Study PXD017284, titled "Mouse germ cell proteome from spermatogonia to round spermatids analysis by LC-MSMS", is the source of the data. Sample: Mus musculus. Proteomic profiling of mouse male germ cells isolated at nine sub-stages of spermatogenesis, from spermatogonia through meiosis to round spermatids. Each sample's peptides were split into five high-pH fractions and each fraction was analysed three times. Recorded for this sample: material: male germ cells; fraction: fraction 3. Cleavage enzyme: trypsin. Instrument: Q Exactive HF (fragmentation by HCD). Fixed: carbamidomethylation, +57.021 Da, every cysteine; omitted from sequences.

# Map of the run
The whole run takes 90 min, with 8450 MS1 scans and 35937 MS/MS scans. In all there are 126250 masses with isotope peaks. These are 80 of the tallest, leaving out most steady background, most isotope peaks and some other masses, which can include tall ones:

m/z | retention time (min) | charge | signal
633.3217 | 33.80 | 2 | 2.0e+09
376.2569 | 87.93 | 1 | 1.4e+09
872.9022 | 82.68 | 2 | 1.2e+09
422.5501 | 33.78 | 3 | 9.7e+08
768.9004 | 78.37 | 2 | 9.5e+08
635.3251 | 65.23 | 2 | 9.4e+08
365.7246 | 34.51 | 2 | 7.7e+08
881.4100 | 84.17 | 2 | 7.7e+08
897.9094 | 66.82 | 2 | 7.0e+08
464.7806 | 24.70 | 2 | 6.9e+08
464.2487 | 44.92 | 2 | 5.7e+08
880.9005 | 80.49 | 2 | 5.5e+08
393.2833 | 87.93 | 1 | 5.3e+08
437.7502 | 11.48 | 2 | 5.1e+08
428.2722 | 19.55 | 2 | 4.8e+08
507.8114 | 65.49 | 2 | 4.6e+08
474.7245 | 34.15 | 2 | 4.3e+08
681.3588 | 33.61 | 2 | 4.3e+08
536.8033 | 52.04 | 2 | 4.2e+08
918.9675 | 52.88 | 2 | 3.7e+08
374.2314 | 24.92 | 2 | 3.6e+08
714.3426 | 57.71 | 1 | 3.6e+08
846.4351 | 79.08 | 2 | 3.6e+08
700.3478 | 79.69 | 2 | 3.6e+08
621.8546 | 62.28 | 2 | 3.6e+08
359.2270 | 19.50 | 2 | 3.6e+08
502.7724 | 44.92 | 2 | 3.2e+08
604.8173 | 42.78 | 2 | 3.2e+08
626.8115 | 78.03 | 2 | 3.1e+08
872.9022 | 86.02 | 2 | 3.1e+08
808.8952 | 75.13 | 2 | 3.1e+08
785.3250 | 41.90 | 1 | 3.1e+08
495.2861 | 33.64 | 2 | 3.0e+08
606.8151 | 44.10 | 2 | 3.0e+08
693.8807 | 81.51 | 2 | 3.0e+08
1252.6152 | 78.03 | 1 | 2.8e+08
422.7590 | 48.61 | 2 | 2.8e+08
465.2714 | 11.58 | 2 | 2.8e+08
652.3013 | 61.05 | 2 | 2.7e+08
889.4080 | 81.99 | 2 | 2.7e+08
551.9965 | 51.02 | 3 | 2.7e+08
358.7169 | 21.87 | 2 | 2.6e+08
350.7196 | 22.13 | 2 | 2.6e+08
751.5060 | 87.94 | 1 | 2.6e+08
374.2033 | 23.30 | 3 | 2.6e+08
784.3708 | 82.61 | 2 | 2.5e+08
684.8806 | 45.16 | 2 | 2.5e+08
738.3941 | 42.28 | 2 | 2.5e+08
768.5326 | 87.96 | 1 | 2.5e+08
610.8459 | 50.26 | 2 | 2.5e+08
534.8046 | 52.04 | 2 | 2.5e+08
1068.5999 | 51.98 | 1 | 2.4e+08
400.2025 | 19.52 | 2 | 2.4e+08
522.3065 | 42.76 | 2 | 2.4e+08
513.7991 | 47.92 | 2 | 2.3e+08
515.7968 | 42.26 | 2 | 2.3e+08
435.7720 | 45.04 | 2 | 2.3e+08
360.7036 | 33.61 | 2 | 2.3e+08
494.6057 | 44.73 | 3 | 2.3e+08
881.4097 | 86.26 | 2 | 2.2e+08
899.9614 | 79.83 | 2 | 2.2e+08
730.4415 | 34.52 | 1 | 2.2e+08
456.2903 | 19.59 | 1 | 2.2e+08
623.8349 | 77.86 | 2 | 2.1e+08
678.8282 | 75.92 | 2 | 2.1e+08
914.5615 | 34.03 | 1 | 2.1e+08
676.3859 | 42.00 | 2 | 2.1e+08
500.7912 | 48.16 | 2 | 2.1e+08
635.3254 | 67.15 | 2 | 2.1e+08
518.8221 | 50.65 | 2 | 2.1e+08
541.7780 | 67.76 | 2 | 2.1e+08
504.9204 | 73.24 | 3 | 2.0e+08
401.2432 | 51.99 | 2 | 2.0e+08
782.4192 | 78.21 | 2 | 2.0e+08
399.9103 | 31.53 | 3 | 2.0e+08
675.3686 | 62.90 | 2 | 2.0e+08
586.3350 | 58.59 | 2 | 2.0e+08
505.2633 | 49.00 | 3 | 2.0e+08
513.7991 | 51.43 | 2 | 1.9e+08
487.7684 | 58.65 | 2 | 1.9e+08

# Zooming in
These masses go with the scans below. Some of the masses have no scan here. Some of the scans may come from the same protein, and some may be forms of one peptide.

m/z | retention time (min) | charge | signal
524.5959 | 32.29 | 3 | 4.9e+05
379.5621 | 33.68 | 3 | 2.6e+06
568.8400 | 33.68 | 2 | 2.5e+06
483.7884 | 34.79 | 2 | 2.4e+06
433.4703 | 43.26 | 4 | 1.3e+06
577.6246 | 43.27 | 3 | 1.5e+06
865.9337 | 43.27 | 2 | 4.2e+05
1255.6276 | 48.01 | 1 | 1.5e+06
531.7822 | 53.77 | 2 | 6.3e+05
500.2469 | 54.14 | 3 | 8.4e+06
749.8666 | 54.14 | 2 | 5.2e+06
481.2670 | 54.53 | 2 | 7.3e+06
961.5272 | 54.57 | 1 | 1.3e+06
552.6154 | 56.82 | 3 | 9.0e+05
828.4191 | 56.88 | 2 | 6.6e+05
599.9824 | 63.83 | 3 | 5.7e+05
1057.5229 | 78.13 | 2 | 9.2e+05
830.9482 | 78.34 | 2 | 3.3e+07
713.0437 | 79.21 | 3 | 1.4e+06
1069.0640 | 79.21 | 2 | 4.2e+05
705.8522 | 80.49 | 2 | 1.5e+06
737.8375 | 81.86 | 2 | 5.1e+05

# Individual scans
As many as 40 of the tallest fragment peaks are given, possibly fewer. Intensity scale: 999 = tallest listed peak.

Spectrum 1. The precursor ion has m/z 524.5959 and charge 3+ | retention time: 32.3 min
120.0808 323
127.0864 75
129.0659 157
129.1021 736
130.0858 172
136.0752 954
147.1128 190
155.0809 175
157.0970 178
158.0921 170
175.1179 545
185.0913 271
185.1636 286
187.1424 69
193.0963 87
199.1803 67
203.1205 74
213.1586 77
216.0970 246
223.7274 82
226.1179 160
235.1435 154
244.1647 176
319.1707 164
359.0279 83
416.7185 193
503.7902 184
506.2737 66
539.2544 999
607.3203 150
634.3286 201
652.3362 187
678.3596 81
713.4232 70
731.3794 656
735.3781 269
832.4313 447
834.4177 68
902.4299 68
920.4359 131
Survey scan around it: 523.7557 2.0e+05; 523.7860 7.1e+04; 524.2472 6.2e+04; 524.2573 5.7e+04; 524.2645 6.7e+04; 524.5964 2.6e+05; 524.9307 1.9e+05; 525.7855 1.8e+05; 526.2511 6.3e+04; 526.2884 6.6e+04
Peak identities:
175.12,y1 +R
319.17,y3 +GS
539.25,y5 +GY
652.34,y6 +L
920.44,b9
158.09,y1-NH3
634.33,y6-H2O
735.38,y7-H2O
902.43,b9-H2O
136.08,imm Y
Best match: KVAEYGGNTLGYGSR
Confidence: 90%

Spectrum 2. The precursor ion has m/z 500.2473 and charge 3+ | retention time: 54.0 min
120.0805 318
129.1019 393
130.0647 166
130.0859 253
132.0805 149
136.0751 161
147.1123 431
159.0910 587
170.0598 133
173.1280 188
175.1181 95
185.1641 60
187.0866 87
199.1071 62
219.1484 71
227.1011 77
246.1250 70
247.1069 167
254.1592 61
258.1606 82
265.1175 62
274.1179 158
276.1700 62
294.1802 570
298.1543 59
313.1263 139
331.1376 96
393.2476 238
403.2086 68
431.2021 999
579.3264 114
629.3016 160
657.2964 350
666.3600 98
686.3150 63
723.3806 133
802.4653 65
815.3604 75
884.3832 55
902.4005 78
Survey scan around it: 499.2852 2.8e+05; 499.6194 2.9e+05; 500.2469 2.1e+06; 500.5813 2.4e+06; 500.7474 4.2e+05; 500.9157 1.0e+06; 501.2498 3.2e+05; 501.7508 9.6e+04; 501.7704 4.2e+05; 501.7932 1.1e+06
Peak identities:
147.11,y1 +K
294.18,y2 +F
393.25,y3 +V
579.33,y4 +W
666.36,y5 +S
723.38,y6 +G
129.10,y1-H2O
130.09,y1-NH3
276.17,y2-H2O
431.20,b3-H2O
657.30,b5-H2O
815.36,b7-H2O
902.40,b8-H2O
265.12,a2
199.11,int. PE-CO
227.10,int. PE
246.13,int. SW-CO
254.16,int. RP
274.12,int. SW
313.13,int. GSW-H2O
331.14,int. GSW
120.08,imm F
136.08,imm Y
159.09,imm W
Best match: EYRPETGSWVFK
Confidence: 99%

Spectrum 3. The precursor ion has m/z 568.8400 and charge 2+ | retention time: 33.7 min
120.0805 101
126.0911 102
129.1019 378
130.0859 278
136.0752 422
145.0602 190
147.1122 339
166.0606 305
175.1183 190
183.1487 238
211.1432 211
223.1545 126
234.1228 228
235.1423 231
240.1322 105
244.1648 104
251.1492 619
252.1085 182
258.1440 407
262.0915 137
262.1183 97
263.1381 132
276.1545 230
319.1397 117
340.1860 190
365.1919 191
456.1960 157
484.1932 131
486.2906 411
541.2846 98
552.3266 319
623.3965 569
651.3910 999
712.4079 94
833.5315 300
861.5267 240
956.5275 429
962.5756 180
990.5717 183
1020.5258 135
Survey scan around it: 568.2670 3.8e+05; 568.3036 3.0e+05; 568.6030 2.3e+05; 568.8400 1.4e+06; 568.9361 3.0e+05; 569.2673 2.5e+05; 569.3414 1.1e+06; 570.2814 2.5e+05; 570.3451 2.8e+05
Peak identities:
147.11,y1 +K
276.15,y2 +E
486.29,y4 +PL
552.33,b5
651.39,b6 +V
861.53,b8 +PL
990.57,b9 +E
129.10,y1-H2O
130.09,y1-NH3
258.14,y2-H2O
365.19,b3-NH3
623.40,a6
833.53,a8
962.58,a9
340.19,int. PLE
Best match: RQPGLVPLEK
Confidence: 90%

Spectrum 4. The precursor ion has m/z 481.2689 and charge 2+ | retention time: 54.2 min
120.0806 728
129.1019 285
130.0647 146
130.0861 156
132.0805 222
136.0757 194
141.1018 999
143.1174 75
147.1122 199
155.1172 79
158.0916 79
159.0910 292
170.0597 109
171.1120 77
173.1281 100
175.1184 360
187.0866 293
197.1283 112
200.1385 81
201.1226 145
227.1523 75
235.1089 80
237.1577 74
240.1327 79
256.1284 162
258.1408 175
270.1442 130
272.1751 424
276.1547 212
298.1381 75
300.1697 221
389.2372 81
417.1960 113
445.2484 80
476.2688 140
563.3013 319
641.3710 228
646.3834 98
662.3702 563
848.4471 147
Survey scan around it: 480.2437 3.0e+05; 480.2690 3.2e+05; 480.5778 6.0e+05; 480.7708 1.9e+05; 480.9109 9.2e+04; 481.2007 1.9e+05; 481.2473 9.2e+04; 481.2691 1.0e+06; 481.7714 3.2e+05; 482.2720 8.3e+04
Peak identities:
147.11,y1 +K
276.15,y2 +E
389.24,y3 +L
476.27,y4 +S
563.30,y5 +S
662.37,y6 +V
848.45,y7 +W
300.17,b2 +LW
129.10,y1-H2O
130.09,y1-NH3
258.14,y2-H2O
272.18,a2
417.20,int. SSLE
159.09,imm W
Best match: LWVSSLEK
Confidence: 99%

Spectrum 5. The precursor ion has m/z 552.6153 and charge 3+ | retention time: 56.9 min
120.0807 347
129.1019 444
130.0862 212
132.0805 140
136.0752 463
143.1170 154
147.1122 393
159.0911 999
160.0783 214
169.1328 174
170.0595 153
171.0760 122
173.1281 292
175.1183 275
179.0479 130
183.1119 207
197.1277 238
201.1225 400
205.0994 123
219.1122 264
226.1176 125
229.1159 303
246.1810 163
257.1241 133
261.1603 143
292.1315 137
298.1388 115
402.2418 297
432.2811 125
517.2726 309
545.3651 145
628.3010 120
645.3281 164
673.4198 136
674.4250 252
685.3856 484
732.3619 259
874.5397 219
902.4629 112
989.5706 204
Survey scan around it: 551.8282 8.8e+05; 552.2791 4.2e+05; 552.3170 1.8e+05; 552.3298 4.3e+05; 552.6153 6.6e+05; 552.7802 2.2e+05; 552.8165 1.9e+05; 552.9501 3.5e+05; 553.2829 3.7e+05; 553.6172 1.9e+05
Peak identities:
175.12,y1 +R
402.24,y3 +NL
517.27,y4 +N(+0.98)
645.33,y5 +Q
732.36,y6 +S
902.46,y8 +GL
628.30,y5-NH3
226.12,b2-H2O
120.08,imm F
136.08,imm Y
Best match: DKFSYIGLSQN(+0.98)NLR
Confidence: 85%

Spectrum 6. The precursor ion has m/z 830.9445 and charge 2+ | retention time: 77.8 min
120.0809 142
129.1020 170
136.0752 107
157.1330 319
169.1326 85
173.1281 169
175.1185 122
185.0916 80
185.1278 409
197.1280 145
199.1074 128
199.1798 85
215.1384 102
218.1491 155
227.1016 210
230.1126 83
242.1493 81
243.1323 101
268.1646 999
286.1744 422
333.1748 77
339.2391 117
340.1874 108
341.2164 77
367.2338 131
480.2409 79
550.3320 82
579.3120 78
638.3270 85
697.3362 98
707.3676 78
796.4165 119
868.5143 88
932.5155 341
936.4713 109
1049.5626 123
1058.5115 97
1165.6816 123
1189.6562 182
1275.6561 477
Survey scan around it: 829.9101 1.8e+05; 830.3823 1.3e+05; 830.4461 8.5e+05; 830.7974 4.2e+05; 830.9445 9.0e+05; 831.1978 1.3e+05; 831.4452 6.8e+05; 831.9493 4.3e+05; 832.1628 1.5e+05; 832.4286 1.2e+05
Peak identities:
218.15,y2 +AK
333.17,y3 +D
480.24,y4 +F
579.31,y5 +V
707.37,y6 +Q
936.47,y8 +TQ
1049.56,y9 +L
1275.66,y11 +PE
638.33,y11++
185.13,b2 +AL
286.17,b3 +T
129.10,y1-H2O
268.16,b3-H2O
367.23,b4-H2O
157.13,a2
169.13,int. VP-CO
197.13,int. VP
199.11,int. PE-CO
215.14,int. LT
227.10,int. PE
230.11,int. TQ
243.13,int. EL
340.19,int. PEL
120.08,imm F
Best match: ALTVPELTQQVFDAK via the M+1 peak
Confidence: 90%

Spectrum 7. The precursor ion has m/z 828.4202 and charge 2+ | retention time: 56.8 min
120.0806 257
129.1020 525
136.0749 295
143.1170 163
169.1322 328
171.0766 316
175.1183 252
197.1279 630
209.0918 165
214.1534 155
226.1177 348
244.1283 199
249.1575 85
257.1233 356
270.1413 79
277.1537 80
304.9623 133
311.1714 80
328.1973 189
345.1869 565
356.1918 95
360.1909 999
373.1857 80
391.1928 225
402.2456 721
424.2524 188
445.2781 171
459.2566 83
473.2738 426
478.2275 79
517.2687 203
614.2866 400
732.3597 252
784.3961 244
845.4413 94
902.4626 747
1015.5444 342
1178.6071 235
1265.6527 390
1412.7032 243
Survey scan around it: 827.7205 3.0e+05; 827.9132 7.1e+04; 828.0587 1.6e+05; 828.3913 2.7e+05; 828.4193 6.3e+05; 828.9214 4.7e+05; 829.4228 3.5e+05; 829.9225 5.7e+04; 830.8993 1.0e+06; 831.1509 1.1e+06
The same neutral mass as scan 5, at another charge and at about the same time. The peaks in common include scan 5's y1, y3, y4, y6 and y8.
Peak identities:
175.12,y1 +R
402.25,y3 +NL
517.27,y4 +N(+0.98)
732.36,y6 +SQ
845.44,y7 +L
902.46,y8 +G
1015.54,y9 +I
1178.61,y10 +Y
1265.65,y11 +S
1412.70,y12 +F
244.13,b2 +DK
391.19,b3 +F
478.23,b4 +S
226.12,b2-H2O
373.19,b3-H2O
249.16,int. YI-CO
277.15,int. YI
120.08,imm F
136.07,imm Y
Best match: DKFSYIGLSQN(+0.98)NLR
Confidence: 98%

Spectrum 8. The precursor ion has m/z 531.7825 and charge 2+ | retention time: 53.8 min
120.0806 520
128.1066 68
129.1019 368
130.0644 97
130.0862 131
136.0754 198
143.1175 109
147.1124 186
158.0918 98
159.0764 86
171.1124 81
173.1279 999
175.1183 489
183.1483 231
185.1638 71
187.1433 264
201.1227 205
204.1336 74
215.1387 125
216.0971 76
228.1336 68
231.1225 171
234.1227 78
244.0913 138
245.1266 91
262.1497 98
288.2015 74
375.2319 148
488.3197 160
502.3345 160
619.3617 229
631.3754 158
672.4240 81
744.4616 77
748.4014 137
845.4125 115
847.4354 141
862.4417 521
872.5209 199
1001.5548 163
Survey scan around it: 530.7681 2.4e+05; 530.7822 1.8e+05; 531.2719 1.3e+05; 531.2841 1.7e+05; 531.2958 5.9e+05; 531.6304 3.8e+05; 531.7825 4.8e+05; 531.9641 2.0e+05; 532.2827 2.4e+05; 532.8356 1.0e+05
Peak identities:
175.12,y1 +R
262.15,y2 +S
375.23,y3 +L
488.32,y4 +L
619.36,y5 +M
748.40,y6 +E
862.44,y7 +N
201.12,b2 +SI
158.09,y1-NH3
245.13,y2-NH3
845.41,y7-NH3
173.13,a2
216.10,int. NE-CO
228.13,int. IN
244.09,int. NE
Best match: SINEMLLSR
Confidence: 99%

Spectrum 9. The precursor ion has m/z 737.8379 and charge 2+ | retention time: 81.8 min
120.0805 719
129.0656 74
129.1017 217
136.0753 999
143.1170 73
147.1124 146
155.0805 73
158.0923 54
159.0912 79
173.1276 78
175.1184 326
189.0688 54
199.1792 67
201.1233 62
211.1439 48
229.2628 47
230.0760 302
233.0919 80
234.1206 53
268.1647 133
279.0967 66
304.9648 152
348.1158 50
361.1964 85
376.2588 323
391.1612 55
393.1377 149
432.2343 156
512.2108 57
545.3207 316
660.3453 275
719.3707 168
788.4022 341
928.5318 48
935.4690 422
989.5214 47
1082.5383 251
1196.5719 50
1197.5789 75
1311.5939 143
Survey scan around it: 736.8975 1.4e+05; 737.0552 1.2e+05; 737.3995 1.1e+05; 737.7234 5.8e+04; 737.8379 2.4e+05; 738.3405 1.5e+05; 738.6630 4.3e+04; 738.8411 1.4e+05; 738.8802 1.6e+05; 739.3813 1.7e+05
Peak identities:
175.12,y1 +R
361.20,y2 +W
432.23,y3 +A
545.32,y4 +L
660.35,y5 +D
788.40,y6 +Q
935.47,y7 +F
1082.54,y8 +F
1196.57,y9 +N
279.10,b2 +YN(+0.98)
393.14,b3 +N
158.09,y1-NH3
230.08,int. N(+0.98)N
391.16,int. FQD
120.08,imm F
136.08,imm Y
159.09,imm W
Best match: YN(+0.98)NFFQDLAWR
Confidence: 98%

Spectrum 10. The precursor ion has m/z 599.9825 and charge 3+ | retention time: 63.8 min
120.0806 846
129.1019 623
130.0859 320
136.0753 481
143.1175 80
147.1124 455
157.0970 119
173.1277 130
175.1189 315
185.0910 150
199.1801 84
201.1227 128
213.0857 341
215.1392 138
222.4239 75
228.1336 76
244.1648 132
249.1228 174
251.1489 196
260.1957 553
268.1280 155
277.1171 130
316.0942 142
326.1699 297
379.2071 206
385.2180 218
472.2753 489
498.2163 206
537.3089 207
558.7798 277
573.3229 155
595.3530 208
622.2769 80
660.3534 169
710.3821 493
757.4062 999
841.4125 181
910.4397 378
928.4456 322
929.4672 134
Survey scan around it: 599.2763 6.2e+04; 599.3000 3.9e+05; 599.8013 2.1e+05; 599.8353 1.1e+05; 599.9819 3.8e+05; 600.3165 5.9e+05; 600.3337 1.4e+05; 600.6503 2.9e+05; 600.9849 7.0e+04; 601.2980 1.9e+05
Peak identities:
147.11,y1 +K
260.20,y2 +I
472.28,y4 +PD
573.32,y5 +T
660.35,y6 +S
757.41,y7 +P
379.21,y7++
385.22,b5
595.35,b7 +PL
710.38,b8 +D
841.41,b9 +M
928.45,b10 +S
129.10,y1-H2O
130.09,y1-NH3
120.08,b3-H2O++
910.44,b10-H2O
157.10,int. PS-CO
173.13,int. SL-CO
185.09,int. PS
201.12,int. SL
213.09,int. PD
326.17,int. PLD
498.22,int. PSTPD
Best match: KGAAGPLDMSLPSTPDIK
Confidence: 99%

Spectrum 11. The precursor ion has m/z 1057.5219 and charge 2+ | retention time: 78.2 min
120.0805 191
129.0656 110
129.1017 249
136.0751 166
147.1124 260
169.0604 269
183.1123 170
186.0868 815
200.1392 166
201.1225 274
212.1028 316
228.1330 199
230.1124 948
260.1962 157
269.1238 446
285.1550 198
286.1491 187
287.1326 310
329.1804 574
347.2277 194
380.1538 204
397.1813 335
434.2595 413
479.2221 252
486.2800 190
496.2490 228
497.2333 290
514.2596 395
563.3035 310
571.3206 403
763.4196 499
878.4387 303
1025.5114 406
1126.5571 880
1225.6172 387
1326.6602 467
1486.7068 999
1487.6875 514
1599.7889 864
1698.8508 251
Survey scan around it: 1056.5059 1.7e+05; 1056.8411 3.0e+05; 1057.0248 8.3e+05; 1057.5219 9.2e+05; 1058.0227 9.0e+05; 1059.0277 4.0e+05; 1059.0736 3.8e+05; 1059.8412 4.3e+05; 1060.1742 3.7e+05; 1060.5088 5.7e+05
Peak identities: -
Best match: unknown

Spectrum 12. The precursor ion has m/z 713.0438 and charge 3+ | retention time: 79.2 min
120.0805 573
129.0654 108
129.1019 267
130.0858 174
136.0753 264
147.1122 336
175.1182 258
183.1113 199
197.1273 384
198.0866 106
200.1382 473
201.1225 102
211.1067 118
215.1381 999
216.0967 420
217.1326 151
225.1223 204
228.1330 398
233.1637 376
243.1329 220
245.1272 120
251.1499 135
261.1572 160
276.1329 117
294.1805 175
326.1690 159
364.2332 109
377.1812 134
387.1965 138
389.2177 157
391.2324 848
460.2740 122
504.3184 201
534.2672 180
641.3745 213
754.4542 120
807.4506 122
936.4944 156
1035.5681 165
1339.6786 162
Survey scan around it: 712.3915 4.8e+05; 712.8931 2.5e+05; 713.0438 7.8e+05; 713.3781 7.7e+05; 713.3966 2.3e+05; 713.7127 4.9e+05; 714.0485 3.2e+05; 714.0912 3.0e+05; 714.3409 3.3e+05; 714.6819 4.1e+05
Peak identities:
147.11,y1 +K
294.18,y2 +F
391.23,y3 +P
504.32,y4 +L
641.37,y5 +H
754.45,y6 +I
243.13,b2 +EL
129.10,y1-H2O
130.09,y1-NH3
225.12,b2-H2O
326.17,b3-H2O
215.14,a2
198.09,int. TN-H2O
200.14,int. NL-CO
216.10,int. TN
217.13,int. PF-CO
228.13,int. NL
245.13,int. PF
251.15,int. IH
364.23,int. LIH
120.08,imm F
Best match: ELTNLNLNDNELIHLPFK
Confidence: 90%

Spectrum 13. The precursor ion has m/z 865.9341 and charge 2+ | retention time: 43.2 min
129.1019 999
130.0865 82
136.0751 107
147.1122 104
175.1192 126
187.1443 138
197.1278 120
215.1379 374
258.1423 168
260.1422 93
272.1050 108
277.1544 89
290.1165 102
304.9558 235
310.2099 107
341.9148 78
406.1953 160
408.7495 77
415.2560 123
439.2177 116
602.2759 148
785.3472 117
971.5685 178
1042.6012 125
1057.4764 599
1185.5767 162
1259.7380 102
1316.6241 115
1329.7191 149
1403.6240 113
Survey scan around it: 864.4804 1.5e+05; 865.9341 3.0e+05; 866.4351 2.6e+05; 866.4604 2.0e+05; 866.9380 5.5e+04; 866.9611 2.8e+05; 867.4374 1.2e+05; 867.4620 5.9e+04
Peak identities:
147.11,y1 +K
439.22,y3 +YE
602.28,y4 +Y
1057.48,y8
1185.58,y9 +K
1316.62,y10 +M
1403.62,y11 +S
215.14,b2 +LT
415.26,b4 +LS
129.10,y1-H2O
130.09,y1-NH3
258.14,y2-H2O
197.13,b2-H2O
310.21,b3-H2O
187.14,a2
260.14,int. MK
136.08,imm Y
Best match: LTLSMKPDDKYYEK
Confidence: 99%

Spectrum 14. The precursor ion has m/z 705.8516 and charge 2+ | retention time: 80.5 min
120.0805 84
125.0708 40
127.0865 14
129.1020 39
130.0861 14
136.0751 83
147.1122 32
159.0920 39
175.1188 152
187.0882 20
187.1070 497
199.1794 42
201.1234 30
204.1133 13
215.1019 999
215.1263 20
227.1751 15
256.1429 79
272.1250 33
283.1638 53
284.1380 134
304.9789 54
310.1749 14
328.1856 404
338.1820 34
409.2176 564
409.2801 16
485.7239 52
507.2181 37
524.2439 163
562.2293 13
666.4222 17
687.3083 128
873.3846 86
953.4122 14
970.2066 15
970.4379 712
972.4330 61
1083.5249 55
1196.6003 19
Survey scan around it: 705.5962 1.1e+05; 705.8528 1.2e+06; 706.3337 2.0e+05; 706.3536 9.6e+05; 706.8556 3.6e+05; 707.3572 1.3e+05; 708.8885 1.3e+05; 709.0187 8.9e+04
Peak identities:
175.12,y1 +R
338.18,y2 +Y
409.22,y3 +A
524.24,y4 +N(+0.98)
687.31,y5 +Y
873.38,y6 +W
970.44,y7 +P
485.72,y7++
1083.52,y8 +L
1196.60,y9 +L
215.10,b2 +DV
328.19,b3 +L
507.22,y4-NH3
953.41,y7-NH3
310.17,b3-H2O
187.11,a2
199.18,int. LL-CO
227.18,int. LL
256.14,int. PW-CO
284.14,int. PW
562.23,int. PWYN(+0.98)
136.08,imm Y
159.09,imm W
Best match: DVLLPWYN(+0.98)AYR
Confidence: 99%

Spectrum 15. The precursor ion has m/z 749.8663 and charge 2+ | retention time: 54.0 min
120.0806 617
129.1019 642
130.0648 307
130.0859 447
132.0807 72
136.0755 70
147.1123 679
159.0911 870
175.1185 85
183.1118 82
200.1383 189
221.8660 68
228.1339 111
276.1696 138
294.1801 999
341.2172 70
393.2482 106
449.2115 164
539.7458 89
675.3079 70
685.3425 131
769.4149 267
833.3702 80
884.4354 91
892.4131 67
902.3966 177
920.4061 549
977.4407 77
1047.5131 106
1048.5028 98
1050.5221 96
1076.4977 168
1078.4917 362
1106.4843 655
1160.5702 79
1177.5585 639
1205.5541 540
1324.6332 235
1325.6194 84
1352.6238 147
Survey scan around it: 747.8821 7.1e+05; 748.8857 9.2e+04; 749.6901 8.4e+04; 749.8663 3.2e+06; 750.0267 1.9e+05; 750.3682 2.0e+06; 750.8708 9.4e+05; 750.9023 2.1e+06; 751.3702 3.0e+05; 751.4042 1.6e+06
Same neutral mass as scan 2, in a different charge state and at about the same time. Recurring here: that scan's y1, y2 and y3.
Peak identities:
147.11,y1 +K
294.18,y2 +F
393.25,y3 +V
1050.52,y9
685.34,y11++ +YR
449.21,b3 +EYR
675.31,b5 +PE
833.37,b7 +TG
920.41,b8 +S
1106.48,b9 +W
1205.55,b10 +V
1352.62,b11 +F
129.10,y1-H2O
130.09,y1-NH3
276.17,y2-H2O
902.40,b8-H2O
892.41,a8
1078.49,a9
1177.56,a10
1324.63,a11
120.08,imm F
136.08,imm Y
159.09,imm W
Best match: EYRPETGSWVFK
Confidence: 99%

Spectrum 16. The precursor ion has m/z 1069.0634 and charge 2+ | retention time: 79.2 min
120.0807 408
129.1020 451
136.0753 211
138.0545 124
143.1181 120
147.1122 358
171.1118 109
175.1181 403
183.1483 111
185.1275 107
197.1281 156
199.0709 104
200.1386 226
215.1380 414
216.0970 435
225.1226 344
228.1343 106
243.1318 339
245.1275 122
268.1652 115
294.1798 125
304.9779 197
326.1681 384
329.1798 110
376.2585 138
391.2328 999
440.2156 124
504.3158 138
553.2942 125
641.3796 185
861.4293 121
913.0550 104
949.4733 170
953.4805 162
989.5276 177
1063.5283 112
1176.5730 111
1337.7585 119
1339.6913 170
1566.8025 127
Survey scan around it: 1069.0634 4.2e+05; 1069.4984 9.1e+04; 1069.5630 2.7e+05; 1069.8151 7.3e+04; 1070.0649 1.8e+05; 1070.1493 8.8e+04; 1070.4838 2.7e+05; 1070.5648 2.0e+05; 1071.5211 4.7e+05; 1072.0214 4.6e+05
The same neutral mass as scan 12, at another charge and at about the same time. Shared peaks include scan 12's b2, y1, y2, y3, y4 and y5.
Peak identities:
147.11,y1 +K
294.18,y2 +F
391.23,y3 +P
504.32,y4 +L
641.38,y5 +H
1339.69,y11
1566.80,y13 +NL
243.13,b2 +EL
129.10,y1-H2O
225.12,b2-H2O
326.17,b3-H2O
440.22,b4-H2O
553.29,b5-H2O
215.14,a2
200.14,int. NL-CO
216.10,int. TN
228.13,int. NL
245.13,int. PF
329.18,int. LTN
120.08,imm F
Best match: ELTNLNLNDNELIHLPFK
Confidence: 90%

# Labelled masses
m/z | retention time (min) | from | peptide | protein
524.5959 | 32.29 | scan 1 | KVAEYGGNTLGYGSR | Hectd4
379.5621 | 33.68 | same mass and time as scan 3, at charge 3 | RQPGLVPLEK | Nup98
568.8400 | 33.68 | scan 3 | RQPGLVPLEK | Nup98
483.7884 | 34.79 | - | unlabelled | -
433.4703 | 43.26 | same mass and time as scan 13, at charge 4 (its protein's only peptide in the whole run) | LTLSMKPDDKYYEK | Pitrm1 (rests on one peptide)
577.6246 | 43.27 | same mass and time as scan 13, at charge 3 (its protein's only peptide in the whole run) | LTLSMKPDDKYYEK | Pitrm1 (rests on one peptide)
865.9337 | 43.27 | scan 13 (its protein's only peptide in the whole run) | LTLSMKPDDKYYEK | Pitrm1 (rests on one peptide)
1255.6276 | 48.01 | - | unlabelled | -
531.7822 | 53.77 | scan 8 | SINEMLLSR | Hectd4
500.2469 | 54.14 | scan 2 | EYRPETGSWVFK | Nup98
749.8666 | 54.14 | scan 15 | EYRPETGSWVFK | Nup98
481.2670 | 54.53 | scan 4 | LWVSSLEK | Atf7
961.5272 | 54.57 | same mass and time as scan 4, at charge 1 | LWVSSLEK | Atf7
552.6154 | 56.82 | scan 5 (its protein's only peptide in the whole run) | DKFSYIGLSQN(+0.98)NLR | Ranbp9 (rests on one peptide)
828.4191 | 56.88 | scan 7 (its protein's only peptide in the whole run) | DKFSYIGLSQN(+0.98)NLR | Ranbp9 (rests on one peptide)
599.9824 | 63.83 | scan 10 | KGAAGPLDMSLPSTPDIK | Atf7
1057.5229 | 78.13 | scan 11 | unlabelled | -
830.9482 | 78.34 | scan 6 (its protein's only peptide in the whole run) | ALTVPELTQQVFDAK via the M+1 peak | Tubb5 (rests on one peptide)
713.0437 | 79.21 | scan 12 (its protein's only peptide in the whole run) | ELTNLNLNDNELIHLPFK | Lrr1 (rests on one peptide)
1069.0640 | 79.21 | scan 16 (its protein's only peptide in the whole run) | ELTNLNLNDNELIHLPFK | Lrr1 (rests on one peptide)
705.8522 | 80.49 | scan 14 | DVLLPWYN(+0.98)AYR | Iars1
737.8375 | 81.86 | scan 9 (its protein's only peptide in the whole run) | YN(+0.98)NFFQDLAWR | Pacs2 (rests on one peptide)

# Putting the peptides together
- Scans 1 and 8: 2 peptides of HECT domain E3 ubiquitin protein ligase 4 (Hectd4, E9Q2E4). These scans cover residues 475-483 and 1123-1137 of its 4418 residues.
- Scans 2, 3 and 15: 2 peptides of Nuclear pore complex protein Nup98-Nup96 (Nup98, Q6PFD9). These scans cover residues 865-876 and 1112-1121 of its 1816 residues.
- Scans 4 and 10: 2 peptides of Cyclic AMP-dependent transcription factor ATF-7 (Atf7, Q8R0S1). These scans cover residues 88-105 and 355-362 of its 413 residues.